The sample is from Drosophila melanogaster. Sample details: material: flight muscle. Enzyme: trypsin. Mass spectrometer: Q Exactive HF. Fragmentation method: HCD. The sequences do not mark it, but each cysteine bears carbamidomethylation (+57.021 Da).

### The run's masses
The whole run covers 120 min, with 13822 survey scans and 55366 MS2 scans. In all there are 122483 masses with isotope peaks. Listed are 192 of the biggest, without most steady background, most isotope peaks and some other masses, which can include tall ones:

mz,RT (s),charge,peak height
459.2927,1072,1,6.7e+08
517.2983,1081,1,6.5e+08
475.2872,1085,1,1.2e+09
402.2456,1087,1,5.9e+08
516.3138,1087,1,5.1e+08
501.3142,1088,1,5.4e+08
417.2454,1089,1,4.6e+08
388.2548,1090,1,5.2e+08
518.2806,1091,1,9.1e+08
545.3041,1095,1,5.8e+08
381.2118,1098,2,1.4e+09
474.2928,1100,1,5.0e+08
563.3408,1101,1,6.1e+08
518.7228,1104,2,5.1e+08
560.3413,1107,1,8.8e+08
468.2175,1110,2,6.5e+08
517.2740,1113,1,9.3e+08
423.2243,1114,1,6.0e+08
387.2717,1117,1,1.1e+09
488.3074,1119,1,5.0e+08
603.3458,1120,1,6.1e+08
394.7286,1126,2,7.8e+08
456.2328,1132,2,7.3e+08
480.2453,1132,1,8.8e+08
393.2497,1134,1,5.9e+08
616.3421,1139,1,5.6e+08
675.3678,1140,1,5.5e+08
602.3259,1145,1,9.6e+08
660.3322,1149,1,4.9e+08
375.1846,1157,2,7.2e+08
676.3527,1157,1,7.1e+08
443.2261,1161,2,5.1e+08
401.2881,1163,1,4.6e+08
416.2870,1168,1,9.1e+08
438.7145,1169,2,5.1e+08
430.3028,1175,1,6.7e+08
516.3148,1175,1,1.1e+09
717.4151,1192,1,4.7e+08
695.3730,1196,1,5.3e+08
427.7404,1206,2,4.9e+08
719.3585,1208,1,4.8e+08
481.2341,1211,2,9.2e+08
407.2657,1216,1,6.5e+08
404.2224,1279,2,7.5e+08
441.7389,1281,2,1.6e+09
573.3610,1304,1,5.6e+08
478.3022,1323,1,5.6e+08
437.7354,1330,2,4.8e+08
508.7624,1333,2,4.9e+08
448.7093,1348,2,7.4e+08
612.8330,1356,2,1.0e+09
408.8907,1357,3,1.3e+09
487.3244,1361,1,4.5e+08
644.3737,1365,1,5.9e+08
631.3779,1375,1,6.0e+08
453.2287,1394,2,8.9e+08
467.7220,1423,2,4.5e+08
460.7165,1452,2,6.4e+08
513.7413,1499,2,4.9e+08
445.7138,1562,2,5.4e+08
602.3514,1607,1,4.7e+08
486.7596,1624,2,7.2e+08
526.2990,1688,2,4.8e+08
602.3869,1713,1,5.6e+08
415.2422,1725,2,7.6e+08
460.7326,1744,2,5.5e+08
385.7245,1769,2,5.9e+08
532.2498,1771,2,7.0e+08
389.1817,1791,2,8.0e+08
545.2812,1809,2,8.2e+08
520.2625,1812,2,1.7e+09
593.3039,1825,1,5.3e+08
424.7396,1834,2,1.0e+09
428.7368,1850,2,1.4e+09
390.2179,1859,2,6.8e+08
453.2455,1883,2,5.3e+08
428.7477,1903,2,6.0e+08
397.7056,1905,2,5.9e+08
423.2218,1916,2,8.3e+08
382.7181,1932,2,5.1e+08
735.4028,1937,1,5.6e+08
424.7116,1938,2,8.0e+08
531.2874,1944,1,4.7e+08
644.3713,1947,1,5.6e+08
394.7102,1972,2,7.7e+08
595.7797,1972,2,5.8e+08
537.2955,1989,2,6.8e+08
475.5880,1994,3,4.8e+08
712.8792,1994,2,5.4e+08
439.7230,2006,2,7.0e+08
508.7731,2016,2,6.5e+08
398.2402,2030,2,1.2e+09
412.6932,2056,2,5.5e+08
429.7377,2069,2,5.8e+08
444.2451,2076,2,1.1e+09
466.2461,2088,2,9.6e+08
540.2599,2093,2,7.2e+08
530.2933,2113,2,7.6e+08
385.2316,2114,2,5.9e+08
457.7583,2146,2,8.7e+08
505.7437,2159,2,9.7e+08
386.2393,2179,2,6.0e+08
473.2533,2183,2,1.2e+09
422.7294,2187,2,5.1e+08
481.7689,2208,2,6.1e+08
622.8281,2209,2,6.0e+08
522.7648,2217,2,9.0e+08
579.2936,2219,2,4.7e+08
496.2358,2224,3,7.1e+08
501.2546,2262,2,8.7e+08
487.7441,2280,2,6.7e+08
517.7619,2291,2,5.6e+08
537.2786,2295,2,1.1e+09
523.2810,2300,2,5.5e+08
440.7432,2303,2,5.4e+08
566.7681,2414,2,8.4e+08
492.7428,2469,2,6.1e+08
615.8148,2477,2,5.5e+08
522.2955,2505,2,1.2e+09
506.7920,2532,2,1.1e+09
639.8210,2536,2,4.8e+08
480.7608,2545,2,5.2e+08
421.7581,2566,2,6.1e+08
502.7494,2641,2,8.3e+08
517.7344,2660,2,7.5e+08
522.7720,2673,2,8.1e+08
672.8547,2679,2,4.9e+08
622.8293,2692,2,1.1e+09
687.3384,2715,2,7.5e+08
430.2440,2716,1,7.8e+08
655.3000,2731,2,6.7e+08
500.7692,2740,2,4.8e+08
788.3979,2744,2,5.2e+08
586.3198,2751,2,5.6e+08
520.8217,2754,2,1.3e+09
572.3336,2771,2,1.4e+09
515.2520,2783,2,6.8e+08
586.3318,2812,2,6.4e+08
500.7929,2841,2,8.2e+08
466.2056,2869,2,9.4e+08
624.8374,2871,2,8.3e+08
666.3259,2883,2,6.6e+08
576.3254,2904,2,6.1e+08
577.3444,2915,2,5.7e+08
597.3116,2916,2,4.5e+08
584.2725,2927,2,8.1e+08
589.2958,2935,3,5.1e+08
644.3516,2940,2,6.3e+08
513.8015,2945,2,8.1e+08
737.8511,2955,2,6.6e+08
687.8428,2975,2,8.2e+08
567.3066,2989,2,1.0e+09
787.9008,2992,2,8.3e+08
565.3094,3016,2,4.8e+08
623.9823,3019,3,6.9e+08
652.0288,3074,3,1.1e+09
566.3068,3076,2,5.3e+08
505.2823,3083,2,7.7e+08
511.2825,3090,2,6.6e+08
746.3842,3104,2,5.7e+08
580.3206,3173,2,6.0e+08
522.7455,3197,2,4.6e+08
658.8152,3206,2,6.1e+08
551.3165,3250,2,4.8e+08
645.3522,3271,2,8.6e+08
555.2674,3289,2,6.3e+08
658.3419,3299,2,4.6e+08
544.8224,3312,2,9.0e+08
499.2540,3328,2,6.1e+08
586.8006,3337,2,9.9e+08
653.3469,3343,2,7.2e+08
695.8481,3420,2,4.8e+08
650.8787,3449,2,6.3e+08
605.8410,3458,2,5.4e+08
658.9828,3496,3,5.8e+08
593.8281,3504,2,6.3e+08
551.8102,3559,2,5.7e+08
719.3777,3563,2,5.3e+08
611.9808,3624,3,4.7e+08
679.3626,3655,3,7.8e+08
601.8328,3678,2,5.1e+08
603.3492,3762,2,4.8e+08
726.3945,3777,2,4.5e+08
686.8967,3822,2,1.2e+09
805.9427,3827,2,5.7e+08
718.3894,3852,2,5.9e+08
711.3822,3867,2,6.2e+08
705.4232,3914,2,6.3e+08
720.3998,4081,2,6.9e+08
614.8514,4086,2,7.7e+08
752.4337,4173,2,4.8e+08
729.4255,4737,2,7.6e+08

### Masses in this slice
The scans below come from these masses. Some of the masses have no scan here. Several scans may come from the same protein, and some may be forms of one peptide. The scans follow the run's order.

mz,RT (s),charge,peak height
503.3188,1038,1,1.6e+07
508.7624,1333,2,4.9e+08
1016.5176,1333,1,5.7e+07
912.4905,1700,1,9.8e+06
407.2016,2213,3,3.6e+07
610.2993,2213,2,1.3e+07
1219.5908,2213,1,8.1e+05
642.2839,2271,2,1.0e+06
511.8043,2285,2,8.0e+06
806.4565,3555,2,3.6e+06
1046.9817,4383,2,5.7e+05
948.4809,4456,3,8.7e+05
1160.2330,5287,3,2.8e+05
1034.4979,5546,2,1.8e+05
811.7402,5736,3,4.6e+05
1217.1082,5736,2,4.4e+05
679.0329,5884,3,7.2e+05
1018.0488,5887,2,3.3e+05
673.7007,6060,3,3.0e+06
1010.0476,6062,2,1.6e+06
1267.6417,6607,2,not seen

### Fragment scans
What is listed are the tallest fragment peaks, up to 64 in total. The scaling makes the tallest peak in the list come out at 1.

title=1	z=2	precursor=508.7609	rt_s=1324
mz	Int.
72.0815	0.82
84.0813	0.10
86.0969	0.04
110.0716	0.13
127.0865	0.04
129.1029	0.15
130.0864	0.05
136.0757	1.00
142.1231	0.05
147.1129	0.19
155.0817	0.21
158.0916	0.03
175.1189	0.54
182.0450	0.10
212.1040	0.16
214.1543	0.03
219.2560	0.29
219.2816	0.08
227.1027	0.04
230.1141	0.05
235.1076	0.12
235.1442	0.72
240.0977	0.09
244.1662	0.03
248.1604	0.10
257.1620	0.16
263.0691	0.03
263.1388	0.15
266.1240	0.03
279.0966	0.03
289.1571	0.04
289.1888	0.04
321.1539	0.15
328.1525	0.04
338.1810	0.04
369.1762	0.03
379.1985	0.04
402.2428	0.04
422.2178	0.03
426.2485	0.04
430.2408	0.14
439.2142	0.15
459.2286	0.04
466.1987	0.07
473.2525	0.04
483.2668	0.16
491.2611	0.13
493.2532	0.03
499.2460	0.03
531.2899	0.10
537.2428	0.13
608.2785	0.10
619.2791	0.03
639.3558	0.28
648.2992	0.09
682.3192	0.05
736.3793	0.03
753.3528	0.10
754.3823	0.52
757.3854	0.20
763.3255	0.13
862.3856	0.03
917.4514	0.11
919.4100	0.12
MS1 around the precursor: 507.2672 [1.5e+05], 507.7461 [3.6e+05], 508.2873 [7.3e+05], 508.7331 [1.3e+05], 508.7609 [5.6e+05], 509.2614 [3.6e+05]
Marked peaks: 147.1129 is y1 | 289.1888 is y3 | 426.2485 is y4 | 483.2668 is y5 | 639.3558 is y7 | 754.3823 is y8 | 917.4514 is y9 | 459.2286 is y9++ | 263.1388 is b2 | 129.1029 is y1-H2O | 130.0864 is y1-NH3 | 736.3793 is y8-H2O | 369.1762 is y8-NH3++ | 235.1442 is a2 | 266.1240 is int GHA | 279.0966 is int YD | 72.0815 is Imm-V | 84.0813 is Imm-K-NH3 | 110.0716 is Imm-H | 136.0757 is Imm-Y
Ranked matches: {"VYDGVGHAAK": "99%"}
Protein: GH25683p (Dmel\CG4239, Q9VXG9)

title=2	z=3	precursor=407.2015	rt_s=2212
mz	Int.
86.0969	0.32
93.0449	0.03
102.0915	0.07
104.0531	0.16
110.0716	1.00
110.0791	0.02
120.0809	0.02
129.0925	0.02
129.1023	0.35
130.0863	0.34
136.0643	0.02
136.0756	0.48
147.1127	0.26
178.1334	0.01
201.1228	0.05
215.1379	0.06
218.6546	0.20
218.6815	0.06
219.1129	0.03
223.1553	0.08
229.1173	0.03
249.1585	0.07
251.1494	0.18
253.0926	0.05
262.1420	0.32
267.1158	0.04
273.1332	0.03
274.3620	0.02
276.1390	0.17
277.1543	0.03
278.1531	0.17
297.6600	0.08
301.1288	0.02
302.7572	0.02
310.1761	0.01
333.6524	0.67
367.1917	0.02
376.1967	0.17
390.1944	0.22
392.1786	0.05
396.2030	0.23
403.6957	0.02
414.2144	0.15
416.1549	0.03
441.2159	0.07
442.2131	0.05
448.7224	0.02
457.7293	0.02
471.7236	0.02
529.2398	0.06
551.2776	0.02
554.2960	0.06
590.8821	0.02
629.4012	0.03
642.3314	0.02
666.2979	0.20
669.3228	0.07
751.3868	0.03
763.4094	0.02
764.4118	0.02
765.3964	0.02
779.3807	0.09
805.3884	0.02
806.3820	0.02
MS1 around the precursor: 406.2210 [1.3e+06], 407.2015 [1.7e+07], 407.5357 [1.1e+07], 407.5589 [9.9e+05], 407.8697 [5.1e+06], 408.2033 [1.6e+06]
Marked peaks: 147.1127 is y1 | 278.1531 is y2 | 441.2159 is y3 | 554.2960 is y4 | 669.3228 is y5 | 806.3820 is y6 | 403.6957 is y6++ | 251.1494 is b2 | 414.2144 is b3 | 551.2776 is b4 | 276.1390 is b4++ | 666.2979 is b5 | 333.6524 is b5++ | 779.3807 is b6 | 390.1944 is b6++ | 471.7236 is b7++ | 129.1023 is y1-H2O | 130.0863 is y1-NH3 | 396.2030 is b3-H2O | 223.1553 is a2 | 751.3868 is a6 | 201.1228 is int DL-CO | 229.1173 is int DL | 249.1585 is int LY-CO | 253.0926 is int HD | 273.1332 is int YH-CO | 277.1543 is int LY | 301.1288 is int YH | 392.1786 is int DLY | 416.1549 is int YHD | 529.2398 is int LYHD | 86.0969 is Imm-L/I | 104.0531 is Imm-M | 110.0716 is Imm-H | 136.0756 is Imm-Y
Ranked matches: {"HLYHDLYMK": "99%"}
Protein: Large ribosomal subunit protein eL19 (RpL19, P36241)

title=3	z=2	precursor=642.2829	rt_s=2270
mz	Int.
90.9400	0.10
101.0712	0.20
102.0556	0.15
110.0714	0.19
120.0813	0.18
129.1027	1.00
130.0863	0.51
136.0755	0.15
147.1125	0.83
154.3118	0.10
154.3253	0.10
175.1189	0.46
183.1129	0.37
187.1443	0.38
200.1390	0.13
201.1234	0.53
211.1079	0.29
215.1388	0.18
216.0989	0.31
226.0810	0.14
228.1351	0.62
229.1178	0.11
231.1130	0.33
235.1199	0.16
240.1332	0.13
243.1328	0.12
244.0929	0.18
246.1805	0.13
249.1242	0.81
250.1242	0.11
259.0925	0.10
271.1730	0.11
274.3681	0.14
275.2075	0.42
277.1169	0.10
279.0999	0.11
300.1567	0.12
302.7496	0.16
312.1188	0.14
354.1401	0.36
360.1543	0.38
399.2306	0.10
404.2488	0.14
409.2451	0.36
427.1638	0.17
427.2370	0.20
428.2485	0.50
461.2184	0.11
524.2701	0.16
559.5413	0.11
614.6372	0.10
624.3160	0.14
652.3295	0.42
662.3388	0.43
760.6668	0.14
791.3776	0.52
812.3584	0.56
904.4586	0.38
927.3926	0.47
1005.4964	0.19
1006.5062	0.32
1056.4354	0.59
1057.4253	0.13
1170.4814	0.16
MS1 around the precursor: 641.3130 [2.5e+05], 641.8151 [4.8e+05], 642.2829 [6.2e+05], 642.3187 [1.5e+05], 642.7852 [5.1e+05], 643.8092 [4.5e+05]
Marked peaks: 147.1125 is y1 | 246.1805 is y2 | 409.2451 is y3 | 524.2701 is y4 | 652.3295 is y6 | 812.3584 is y7 | 927.3926 is y8 | 1056.4354 is y9 | 1170.4814 is y10 | 228.1351 is b2 | 129.1027 is y1-H2O | 130.0863 is y1-NH3 | 211.1079 is b2-NH3 | 200.1390 is a2 | 244.0929 is int GAD | 102.0556 is Imm-E | 136.0755 is Imm-Y
Ranked matches: {"INEDCGADYVK": "99%"}
Protein: Phosphoacetylglucosamine mutase (nst, Q9VTZ4)

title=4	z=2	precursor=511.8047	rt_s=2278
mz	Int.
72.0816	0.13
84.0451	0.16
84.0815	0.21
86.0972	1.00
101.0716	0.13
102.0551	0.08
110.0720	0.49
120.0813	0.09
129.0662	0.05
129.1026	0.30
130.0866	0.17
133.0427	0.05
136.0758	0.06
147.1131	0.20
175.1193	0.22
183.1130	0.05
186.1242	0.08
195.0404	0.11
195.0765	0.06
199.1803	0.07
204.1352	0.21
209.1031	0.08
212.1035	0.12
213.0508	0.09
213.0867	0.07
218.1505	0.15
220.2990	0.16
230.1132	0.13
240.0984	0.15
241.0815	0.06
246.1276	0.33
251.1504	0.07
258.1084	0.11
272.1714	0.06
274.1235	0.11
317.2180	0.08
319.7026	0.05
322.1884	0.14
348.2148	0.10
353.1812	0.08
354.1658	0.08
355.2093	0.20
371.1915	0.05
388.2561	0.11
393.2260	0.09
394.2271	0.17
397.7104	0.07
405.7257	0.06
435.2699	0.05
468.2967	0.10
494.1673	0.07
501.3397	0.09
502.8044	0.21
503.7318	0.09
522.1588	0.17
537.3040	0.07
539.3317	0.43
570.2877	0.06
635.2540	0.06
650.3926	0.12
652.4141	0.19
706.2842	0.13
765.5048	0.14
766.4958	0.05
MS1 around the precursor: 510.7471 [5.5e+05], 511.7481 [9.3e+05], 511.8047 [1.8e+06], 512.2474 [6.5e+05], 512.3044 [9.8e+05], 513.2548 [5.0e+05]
Marked peaks: 147.1131 is y1 | 218.1505 is y2 | 355.2093 is y3 | 468.2967 is y4 | 539.3317 is y5 | 652.4141 is y6 | 765.5048 is y7 | 258.1084 is b2 | 371.1915 is b3 | 129.1026 is y1-H2O | 130.0866 is y1-NH3 | 240.0984 is b2-H2O | 241.0815 is b2-NH3 | 353.1812 is b3-H2O | 354.1658 is b3-NH3 | 537.3040 is b5-H2O | 650.3926 is b6-H2O | 394.2271 is b7-H2O++ | 101.0716 is a1 | 230.1132 is a2 | 502.8044 is precursor-H2O++ | 209.1031 is int HA | 251.1504 is int LH | 322.1884 is int ALH | 393.2260 is int ALHA | 435.2699 is int IALH | 84.0451 is Imm-E-H2O | 84.0815 is Imm-K-NH3 | 86.0972 is Imm-L/I | 102.0551 is Imm-E | 110.0720 is Imm-H
Ranked matches: {"QELIALHAK": "99%"}
Protein: Large ribosomal subunit protein eL19 (RpL19, P36241)

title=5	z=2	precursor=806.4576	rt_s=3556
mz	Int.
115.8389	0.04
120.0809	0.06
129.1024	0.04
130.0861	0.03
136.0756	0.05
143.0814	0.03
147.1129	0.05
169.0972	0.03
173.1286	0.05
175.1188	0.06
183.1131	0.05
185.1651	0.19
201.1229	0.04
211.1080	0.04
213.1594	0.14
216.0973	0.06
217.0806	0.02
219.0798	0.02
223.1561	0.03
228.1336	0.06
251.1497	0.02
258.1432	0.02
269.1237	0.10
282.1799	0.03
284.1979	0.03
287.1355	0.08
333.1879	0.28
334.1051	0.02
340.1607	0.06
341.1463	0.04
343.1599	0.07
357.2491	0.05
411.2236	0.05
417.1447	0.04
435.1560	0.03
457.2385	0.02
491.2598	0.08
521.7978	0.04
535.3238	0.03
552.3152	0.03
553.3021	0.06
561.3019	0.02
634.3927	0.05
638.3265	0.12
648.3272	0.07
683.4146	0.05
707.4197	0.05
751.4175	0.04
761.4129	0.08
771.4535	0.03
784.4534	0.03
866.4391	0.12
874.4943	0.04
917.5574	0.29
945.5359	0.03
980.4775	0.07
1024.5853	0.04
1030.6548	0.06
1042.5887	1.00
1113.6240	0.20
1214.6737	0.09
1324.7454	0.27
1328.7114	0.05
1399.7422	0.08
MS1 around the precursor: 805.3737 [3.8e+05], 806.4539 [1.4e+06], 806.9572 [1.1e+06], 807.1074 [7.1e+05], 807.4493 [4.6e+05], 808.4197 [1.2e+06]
Marked peaks: 175.1188 is y1 | 333.1879 is y3 | 561.3019 is y5 | 648.3272 is y6 | 761.4129 is y7 | 874.4943 is y8 | 945.5359 is y9 | 1042.5887 is y10 | 521.7978 is y10++ | 1113.6240 is y11 | 1214.6737 is y12 | 1328.7114 is y13 | 1399.7422 is y14 | 213.1594 is b2 | 284.1979 is b3 | 1024.5853 is y10-H2O | 552.3152 is b6-H2O | 553.3021 is b6-NH3 | 185.1651 is a2 | 169.0972 is int AP | 173.1286 is int LS-CO | 183.1131 is int LS-H2O | 201.1229 is int LS | 216.0973 is int NT | 269.1237 is int ANT-H2O | 282.1799 is int PAL | 287.1355 is int ANT
Ranked matches: {"LVANTAPALLSLDGTR": "99%"}
Protein: Poly(A) RNA polymerase, mitochondrial (MTPAP, O46102)

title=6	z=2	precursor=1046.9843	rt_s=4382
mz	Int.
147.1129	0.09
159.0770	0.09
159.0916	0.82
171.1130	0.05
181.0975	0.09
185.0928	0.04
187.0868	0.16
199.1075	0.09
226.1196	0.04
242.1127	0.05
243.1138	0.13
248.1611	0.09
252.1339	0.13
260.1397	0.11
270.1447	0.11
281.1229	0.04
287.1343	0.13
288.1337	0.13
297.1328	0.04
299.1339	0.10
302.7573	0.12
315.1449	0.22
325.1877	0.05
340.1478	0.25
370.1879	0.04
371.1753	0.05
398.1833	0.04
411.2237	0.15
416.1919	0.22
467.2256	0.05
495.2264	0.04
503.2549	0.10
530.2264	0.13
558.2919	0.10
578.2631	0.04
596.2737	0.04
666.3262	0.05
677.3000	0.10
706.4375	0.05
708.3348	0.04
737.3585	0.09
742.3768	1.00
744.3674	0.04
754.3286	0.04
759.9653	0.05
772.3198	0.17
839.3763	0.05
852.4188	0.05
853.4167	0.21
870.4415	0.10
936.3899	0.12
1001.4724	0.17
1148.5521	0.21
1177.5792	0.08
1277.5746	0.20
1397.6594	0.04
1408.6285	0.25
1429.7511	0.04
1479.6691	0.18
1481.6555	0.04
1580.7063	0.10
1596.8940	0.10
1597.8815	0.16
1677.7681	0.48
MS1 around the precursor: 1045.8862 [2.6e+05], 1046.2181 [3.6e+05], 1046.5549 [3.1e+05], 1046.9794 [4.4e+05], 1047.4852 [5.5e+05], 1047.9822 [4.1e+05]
Marked peaks: 147.1129 is y1 | 248.1611 is y2 | 411.2237 is y3 | 558.2919 is y4 | 742.3768 is y6 | 870.4415 is y7 | 1001.4724 is y8 | 1148.5521 is y9 | 1277.5746 is y10 | 1408.6285 is y11 | 1479.6691 is y12 | 1580.7063 is y13 | 1677.7681 is y14 | 839.3763 is y14++ | 315.1449 is b3 | 416.1919 is b4 | 852.4188 is y7-H2O | 853.4167 is y7-NH3 | 297.1328 is b3-H2O | 398.1833 is b4-H2O | 495.2264 is b5-H2O | 596.2737 is b6-H2O | 171.1130 is int TP-CO | 181.0975 is int TP-H2O | 185.0928 is int PS | 199.1075 is int TP | 226.1196 is int QP | 252.1339 is int PTA-H2O | 260.1397 is int WT-CO | 270.1447 is int PTA | 288.1337 is int WT | 530.2264 is int PTAME | 677.3000 is int PTAMEF | 159.0916 is Imm-W
Ranked matches: {"GAWTPTAMEFMQPSFYTK": "99%"}
Protein: GH25683p (Dmel\CG4239, Q9VXG9)

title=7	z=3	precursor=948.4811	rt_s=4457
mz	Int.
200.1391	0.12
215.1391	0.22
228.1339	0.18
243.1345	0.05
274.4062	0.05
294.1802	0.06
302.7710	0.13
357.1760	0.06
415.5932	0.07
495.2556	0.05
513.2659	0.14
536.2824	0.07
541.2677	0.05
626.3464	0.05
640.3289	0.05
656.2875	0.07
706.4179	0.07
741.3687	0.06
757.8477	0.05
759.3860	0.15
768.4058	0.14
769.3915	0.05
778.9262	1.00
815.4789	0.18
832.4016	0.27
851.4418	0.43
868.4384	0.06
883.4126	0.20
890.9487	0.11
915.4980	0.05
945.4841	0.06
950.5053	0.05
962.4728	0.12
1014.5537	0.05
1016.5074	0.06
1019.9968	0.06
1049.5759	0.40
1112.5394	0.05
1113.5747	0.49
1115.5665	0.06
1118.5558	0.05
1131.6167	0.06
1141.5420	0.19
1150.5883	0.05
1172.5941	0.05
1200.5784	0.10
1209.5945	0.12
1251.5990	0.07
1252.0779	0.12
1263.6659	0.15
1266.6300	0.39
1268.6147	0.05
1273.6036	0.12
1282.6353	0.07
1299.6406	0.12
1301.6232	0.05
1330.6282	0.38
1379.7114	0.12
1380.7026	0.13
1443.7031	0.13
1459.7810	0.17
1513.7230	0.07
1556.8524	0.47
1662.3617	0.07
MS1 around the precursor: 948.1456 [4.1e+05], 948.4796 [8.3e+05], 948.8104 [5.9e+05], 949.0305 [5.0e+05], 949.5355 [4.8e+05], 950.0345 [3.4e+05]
Marked peaks: nothing assigned
Ranked matches: none found

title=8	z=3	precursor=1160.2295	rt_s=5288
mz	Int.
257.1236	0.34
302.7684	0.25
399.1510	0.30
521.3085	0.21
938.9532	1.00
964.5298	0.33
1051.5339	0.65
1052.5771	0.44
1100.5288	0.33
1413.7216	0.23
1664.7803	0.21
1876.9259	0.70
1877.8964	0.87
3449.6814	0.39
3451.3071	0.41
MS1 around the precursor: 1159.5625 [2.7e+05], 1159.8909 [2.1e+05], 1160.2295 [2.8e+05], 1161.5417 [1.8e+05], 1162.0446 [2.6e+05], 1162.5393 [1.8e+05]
Marked peaks: 521.3085 is y4 | 964.5298 is y8 | 1876.9259 is y17 | 938.9532 is y17++ | 257.1236 is b3 | 399.1510 is int PEGD
Ranked matches: {"NAAWVLESEVENASVPEGDGQELSCGLLNLFK selected as M+3": "45%", "NAAWVLESEVEN(+0.98)ASVPEGDGQELSCGLLNLFK selected as M+2": "10%"}
A deamidated peptide is hard to tell from a heavier isotope of the unmodified one.
Protein: Poly(A) RNA polymerase, mitochondrial (MTPAP, O46102), if the peptide is right

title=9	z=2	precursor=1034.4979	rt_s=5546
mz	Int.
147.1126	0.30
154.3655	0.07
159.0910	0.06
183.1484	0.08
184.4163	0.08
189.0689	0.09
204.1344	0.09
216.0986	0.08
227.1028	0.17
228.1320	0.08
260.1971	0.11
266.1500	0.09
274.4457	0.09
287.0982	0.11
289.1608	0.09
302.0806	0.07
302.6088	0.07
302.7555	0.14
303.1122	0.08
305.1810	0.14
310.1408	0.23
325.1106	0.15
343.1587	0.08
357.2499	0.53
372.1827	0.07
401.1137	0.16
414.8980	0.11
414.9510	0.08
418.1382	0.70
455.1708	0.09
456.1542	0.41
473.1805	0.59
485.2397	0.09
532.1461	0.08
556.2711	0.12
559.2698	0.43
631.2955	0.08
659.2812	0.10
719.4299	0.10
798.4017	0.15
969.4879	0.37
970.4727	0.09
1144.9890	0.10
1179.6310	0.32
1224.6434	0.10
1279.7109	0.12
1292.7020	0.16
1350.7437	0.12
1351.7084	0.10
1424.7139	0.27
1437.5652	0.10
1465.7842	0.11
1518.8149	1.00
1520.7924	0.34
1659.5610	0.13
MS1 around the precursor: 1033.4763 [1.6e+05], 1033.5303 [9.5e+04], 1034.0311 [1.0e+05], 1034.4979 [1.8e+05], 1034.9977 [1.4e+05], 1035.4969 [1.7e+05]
Marked peaks: 147.1126 is y1 | 204.1344 is y2 | 305.1810 is y3 | 719.4299 is y7 | 1179.6310 is y11 | 1292.7020 is y12 | 1518.8149 is y14 | 189.0689 is b2 | 303.1122 is b3 | 418.1382 is b4 | 401.1137 is b4-NH3 | 287.0982 is int GND
Ranked matches: {"MGNDMPEISEMLTSLLTGK selected as M+1": "99%"}
Protein: ER membrane protein complex subunit 7 (EMC7, A1ZA83)

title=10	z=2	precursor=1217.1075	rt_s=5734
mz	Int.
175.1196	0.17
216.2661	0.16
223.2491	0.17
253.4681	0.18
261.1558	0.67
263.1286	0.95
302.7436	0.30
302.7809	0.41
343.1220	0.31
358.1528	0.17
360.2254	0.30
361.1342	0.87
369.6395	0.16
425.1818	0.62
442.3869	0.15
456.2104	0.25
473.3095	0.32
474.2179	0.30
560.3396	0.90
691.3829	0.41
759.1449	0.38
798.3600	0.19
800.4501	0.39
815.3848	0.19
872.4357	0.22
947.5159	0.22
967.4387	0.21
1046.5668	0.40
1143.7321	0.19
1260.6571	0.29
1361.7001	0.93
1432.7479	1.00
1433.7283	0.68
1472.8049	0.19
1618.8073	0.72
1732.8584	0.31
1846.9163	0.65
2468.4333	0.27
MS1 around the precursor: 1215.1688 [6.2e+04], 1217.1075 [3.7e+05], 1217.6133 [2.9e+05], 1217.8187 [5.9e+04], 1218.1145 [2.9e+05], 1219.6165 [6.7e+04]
Marked peaks: 261.1558 is y2 | 360.2254 is y3 | 473.3095 is y4 | 560.3396 is y5 | 691.3829 is y6 | 1046.5668 is y9 | 1260.6571 is y11 | 1361.7001 is y12 | 1432.7479 is y13 | 1618.8073 is y14 | 1732.8584 is y15 | 1846.9163 is y16 | 361.1342 is b4 | 474.2179 is b5 | 815.3848 is b8 | 343.1220 is b4-H2O | 456.2104 is b5-H2O | 798.3600 is b8-NH3
Ranked matches: {"SASDILNNWATDVNQLMSLVNK": "99%"}
Protein: GH11341p (Rpn5, Q9V3Z4)

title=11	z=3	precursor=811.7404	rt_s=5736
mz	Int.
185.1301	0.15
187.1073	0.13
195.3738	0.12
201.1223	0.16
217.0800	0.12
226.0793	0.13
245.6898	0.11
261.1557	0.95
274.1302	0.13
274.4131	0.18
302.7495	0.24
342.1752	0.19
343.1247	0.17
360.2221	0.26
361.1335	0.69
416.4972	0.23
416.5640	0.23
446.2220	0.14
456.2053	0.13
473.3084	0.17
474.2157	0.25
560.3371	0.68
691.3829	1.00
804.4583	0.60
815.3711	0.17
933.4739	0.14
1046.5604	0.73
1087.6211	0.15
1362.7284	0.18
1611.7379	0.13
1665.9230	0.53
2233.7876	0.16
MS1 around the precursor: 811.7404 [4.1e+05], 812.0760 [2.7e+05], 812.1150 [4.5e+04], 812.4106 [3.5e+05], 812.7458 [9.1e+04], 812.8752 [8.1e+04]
Same neutral mass as scan 10, at another charge and at about the same time. Recurring here: that scan's b4, b5, y2, y3, y4, y5, y6 and y9.
Marked peaks: 261.1557 is y2 | 360.2221 is y3 | 473.3084 is y4 | 560.3371 is y5 | 691.3829 is y6 | 804.4583 is y7 | 1046.5604 is y9 | 361.1335 is b4 | 474.2157 is b5 | 343.1247 is b4-H2O | 456.2053 is b5-H2O | 1611.7379 is b15-H2O | 446.2220 is a5 | 201.1223 is int SL | 217.0800 is int TD | 342.1752 is int LNN
Ranked matches: {"SASDILNNWATDVNQLMSLVNK": "90%"}
Protein: GH11341p (Rpn5, Q9V3Z4)

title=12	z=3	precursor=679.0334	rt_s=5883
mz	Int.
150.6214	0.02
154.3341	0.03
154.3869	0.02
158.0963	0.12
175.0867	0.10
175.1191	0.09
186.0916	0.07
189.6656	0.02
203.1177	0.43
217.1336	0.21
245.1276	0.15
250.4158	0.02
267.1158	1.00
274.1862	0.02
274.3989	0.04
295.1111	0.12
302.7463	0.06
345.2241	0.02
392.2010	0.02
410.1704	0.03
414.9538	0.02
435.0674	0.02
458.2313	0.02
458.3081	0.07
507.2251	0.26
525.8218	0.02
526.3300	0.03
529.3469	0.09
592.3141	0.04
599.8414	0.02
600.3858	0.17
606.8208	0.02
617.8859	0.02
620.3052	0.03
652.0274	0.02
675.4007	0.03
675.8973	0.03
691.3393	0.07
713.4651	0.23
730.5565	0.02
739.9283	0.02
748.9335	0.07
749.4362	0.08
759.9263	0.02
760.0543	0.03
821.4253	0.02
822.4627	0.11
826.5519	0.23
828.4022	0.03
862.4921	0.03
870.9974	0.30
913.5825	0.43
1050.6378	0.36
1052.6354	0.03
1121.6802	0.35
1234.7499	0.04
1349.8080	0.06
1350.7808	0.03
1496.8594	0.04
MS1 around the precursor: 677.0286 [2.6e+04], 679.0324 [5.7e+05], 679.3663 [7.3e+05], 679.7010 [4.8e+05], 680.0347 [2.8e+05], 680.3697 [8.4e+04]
Marked peaks: 175.1191 is y1 | 274.1862 is y2 | 345.2241 is y3 | 458.3081 is y4 | 529.3469 is y5 | 600.3858 is y6 | 713.4651 is y7 | 826.5519 is y8 | 913.5825 is y9 | 1050.6378 is y10 | 525.8218 is y10++ | 1121.6802 is y11 | 1234.7499 is y12 | 617.8859 is y12++ | 675.4007 is y13++ | 1496.8594 is y14 | 748.9335 is y14++ | 822.4627 is y15++ | 870.9974 is y16++ | 295.1111 is b2 | 739.9283 is y14-H2O++ | 267.1158 is a2 | 217.1336 is int FP-CO | 245.1276 is int FP | 410.1704 is int FFD | 507.2251 is int PFFD | 620.3052 is int PFFDI | 675.8973 is y13++ isotope | 749.4362 is y14++ isotope
Ranked matches: {"M(+15.99)FPFFDIAHSLLAALAVR": "99%"}
Protein: GH25683p (Dmel\CG4239, Q9VXG9)

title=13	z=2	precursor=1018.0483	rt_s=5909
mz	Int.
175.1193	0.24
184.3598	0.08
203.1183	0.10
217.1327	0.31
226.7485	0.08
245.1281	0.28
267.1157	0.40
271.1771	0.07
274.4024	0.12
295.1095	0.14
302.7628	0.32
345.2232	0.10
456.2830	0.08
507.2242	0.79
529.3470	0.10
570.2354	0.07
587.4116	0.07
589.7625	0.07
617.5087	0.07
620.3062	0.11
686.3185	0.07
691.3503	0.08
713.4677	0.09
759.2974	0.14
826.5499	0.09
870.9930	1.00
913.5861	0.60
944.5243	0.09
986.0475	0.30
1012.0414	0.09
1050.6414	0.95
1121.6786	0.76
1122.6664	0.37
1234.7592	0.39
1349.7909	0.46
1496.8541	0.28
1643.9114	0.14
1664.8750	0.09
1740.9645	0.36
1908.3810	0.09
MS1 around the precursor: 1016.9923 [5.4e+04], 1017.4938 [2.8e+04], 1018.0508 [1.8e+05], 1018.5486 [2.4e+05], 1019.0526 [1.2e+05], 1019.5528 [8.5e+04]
Same neutral mass as scan 12, in a different charge state and at about the same time. Shared peaks include scan 12's y7, y8, y9, y10, y11, y12, y14 and y16++.
Marked peaks: 175.1193 is y1 | 345.2232 is y3 | 529.3470 is y5 | 713.4677 is y7 | 826.5499 is y8 | 913.5861 is y9 | 1050.6414 is y10 | 1121.6786 is y11 | 1234.7592 is y12 | 1349.7909 is y13 | 1496.8541 is y14 | 1643.9114 is y15 | 1740.9645 is y16 | 870.9930 is y16++ | 944.5243 is y17++ | 295.1095 is b2 | 267.1157 is a2 | 986.0475 is precursor-CH4SO++ | 217.1327 is int FP-CO | 245.1281 is int FP | 507.2242 is int PFFD | 620.3062 is int PFFDI
Ranked matches: {"M(+15.99)FPFFDIAHSLLAALAVR": "99%"}
Protein: GH25683p (Dmel\CG4239, Q9VXG9)

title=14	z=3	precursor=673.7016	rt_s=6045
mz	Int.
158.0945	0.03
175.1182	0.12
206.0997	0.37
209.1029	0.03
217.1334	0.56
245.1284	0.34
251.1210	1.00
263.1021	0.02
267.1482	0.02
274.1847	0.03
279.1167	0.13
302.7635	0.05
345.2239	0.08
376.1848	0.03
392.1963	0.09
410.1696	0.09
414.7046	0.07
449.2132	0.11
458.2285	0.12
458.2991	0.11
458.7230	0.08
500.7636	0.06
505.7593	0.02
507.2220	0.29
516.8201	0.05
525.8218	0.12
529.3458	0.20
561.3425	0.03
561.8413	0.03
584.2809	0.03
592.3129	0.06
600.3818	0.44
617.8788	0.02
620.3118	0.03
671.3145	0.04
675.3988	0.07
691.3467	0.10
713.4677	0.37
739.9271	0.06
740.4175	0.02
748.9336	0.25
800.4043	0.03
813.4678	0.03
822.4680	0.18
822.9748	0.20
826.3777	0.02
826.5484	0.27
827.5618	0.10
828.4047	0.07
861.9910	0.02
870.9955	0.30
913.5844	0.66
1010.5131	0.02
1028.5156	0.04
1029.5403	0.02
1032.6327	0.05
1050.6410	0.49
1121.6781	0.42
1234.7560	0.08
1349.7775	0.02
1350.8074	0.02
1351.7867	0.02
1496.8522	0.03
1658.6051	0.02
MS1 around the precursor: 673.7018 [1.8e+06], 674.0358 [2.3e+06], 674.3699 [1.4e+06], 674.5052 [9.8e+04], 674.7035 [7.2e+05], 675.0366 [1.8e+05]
Compared with scan 12, this peptide measures about 16.00 Da lighter. Recurring here: that scan's y11, y12, y12++, y13++, y14, y14++, y15++ and y16++. Shifted by that mass: that scan's b2 to 279.1167.
Marked peaks: 175.1182 is y1 | 274.1847 is y2 | 345.2239 is y3 | 529.3458 is y5 | 600.3818 is y6 | 713.4677 is y7 | 826.5484 is y8 | 913.5844 is y9 | 1050.6410 is y10 | 525.8218 is y10++ | 1121.6781 is y11 | 561.3425 is y11++ | 1234.7560 is y12 | 617.8788 is y12++ | 1349.7775 is y13 | 675.3988 is y13++ | 1496.8522 is y14 | 748.9336 is y14++ | 822.4680 is y15++ | 870.9955 is y16++ | 279.1167 is b2 | 158.0945 is y1-NH3 | 1032.6327 is y10-H2O | 516.8201 is y10-H2O++ | 739.9271 is y14-H2O++ | 740.4175 is y14-NH3++ | 813.4678 is y15-H2O++ | 861.9910 is y16-H2O++ | 251.1210 is a2 | 209.1029 is int AH | 217.1334 is int FP-CO | 245.1284 is int FP | 263.1021 is int FD | 376.1848 is int FDI | 392.1963 is int FPF | 410.1696 is int FFD | 507.2220 is int PFFD | 620.3118 is int PFFDI | 691.3467 is int PFFDIA | 561.8413 is y11++ isotope | 822.9748 is y15++ isotope
Ranked matches: {"MFPFFDIAHSLLAALAVR": "99%"}
Protein: GH25683p (Dmel\CG4239, Q9VXG9)

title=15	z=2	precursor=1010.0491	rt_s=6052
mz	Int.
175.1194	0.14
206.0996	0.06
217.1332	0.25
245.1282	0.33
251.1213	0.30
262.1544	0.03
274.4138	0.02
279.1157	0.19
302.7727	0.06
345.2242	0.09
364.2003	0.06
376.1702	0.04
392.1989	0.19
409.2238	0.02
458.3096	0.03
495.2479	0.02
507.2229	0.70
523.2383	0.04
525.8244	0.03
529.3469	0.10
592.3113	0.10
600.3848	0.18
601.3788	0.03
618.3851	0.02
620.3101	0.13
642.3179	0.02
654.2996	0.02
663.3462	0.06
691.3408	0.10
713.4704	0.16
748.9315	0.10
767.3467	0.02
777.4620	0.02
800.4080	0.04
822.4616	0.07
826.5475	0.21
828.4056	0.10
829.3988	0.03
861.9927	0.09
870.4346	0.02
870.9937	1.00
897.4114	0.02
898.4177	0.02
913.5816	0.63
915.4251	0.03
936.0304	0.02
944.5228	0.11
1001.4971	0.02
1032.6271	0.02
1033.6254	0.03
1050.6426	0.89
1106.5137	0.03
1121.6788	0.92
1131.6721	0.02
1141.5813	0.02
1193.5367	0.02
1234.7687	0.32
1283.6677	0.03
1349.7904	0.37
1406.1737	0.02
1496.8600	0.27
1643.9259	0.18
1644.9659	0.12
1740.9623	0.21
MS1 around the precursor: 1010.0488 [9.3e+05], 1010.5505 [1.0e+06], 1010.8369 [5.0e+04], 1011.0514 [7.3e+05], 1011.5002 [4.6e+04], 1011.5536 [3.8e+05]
Same neutral mass as scan 14, in a different charge state and at about the same time. Recurring here: scan 14's y10++, y11, y12, y13, y14, y14++, y15++ and y16++.
Marked peaks: 175.1194 is y1 | 345.2242 is y3 | 458.3096 is y4 | 529.3469 is y5 | 600.3848 is y6 | 713.4704 is y7 | 826.5475 is y8 | 913.5816 is y9 | 1050.6426 is y10 | 525.8244 is y10++ | 1121.6788 is y11 | 1234.7687 is y12 | 1349.7904 is y13 | 1496.8600 is y14 | 748.9315 is y14++ | 1643.9259 is y15 | 822.4616 is y15++ | 1740.9623 is y16 | 870.9937 is y16++ | 944.5228 is y17++ | 279.1157 is b2 | 376.1702 is b3 | 523.2383 is b4 | 898.4177 is b7 | 1106.5137 is b9 | 1193.5367 is b10 | 1032.6271 is y10-H2O | 1033.6254 is y10-NH3 | 861.9927 is y16-H2O++ | 251.1213 is a2 | 217.1332 is int FP-CO | 245.1282 is int FP | 392.1989 is int FPF | 507.2229 is int PFFD | 620.3101 is int PFFDI | 691.3408 is int PFFDIA
Ranked matches: {"MFPFFDIAHSLLAALAVR": "99%"}
Protein: GH25683p (Dmel\CG4239, Q9VXG9)

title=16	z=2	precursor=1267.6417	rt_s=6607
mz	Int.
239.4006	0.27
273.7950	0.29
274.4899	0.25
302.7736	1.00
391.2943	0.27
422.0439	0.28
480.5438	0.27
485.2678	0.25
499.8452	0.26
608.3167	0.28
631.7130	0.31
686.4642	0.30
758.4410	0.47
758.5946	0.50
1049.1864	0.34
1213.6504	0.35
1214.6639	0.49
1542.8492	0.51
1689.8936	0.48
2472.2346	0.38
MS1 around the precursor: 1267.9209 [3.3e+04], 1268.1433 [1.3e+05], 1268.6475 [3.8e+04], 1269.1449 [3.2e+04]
Marked peaks: nothing assigned
Ranked matches: no peptide assigned

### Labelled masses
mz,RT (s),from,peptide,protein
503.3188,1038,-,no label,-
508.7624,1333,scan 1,VYDGVGHAAK,GH25683p (Q9VXG9)
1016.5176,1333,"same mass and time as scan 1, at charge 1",VYDGVGHAAK,GH25683p (Q9VXG9)
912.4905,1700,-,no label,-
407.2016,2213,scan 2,HLYHDLYMK,RpL19
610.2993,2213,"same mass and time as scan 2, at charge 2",HLYHDLYMK,RpL19
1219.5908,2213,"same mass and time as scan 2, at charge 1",HLYHDLYMK,RpL19
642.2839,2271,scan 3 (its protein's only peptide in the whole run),INEDCGADYVK,nst (rests on one peptide)
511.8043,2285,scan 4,QELIALHAK,RpL19
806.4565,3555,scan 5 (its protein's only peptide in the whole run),LVANTAPALLSLDGTR,MTPAP (rests on one peptide)
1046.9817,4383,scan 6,GAWTPTAMEFMQPSFYTK,GH25683p (Q9VXG9)
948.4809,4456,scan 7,no label,-
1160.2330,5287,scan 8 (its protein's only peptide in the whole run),NAAWVLESEVENASVPEGDGQELSCGLLNLFK selected as M+3 (only a guess),"MTPAP, if the peptide is right (rests on one peptide)"
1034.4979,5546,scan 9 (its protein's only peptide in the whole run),MGNDMPEISEMLTSLLTGK selected as M+1,EMC7 (rests on one peptide)
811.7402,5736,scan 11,SASDILNNWATDVNQLMSLVNK,Rpn5
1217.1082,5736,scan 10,SASDILNNWATDVNQLMSLVNK,Rpn5
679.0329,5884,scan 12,M(+15.99)FPFFDIAHSLLAALAVR,GH25683p (Q9VXG9)
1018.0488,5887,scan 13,M(+15.99)FPFFDIAHSLLAALAVR,GH25683p (Q9VXG9)
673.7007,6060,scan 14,MFPFFDIAHSLLAALAVR,GH25683p (Q9VXG9)
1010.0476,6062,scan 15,MFPFFDIAHSLLAALAVR,GH25683p (Q9VXG9)
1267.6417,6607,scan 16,no label,-

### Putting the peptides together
- Scans 1, 6, 12, 13, 14 and 15: 3 peptides of GH25683p (Dmel\CG4239, Q9VXG9). These scans cover residues 18-35, 129-138 and 170-187 of its 276 residues.
- Scans 2 and 4: 2 peptides of Large ribosomal subunit protein eL19 (RpL19, P36241). These scans cover residues 118-126 and 182-190 of its 203 residues.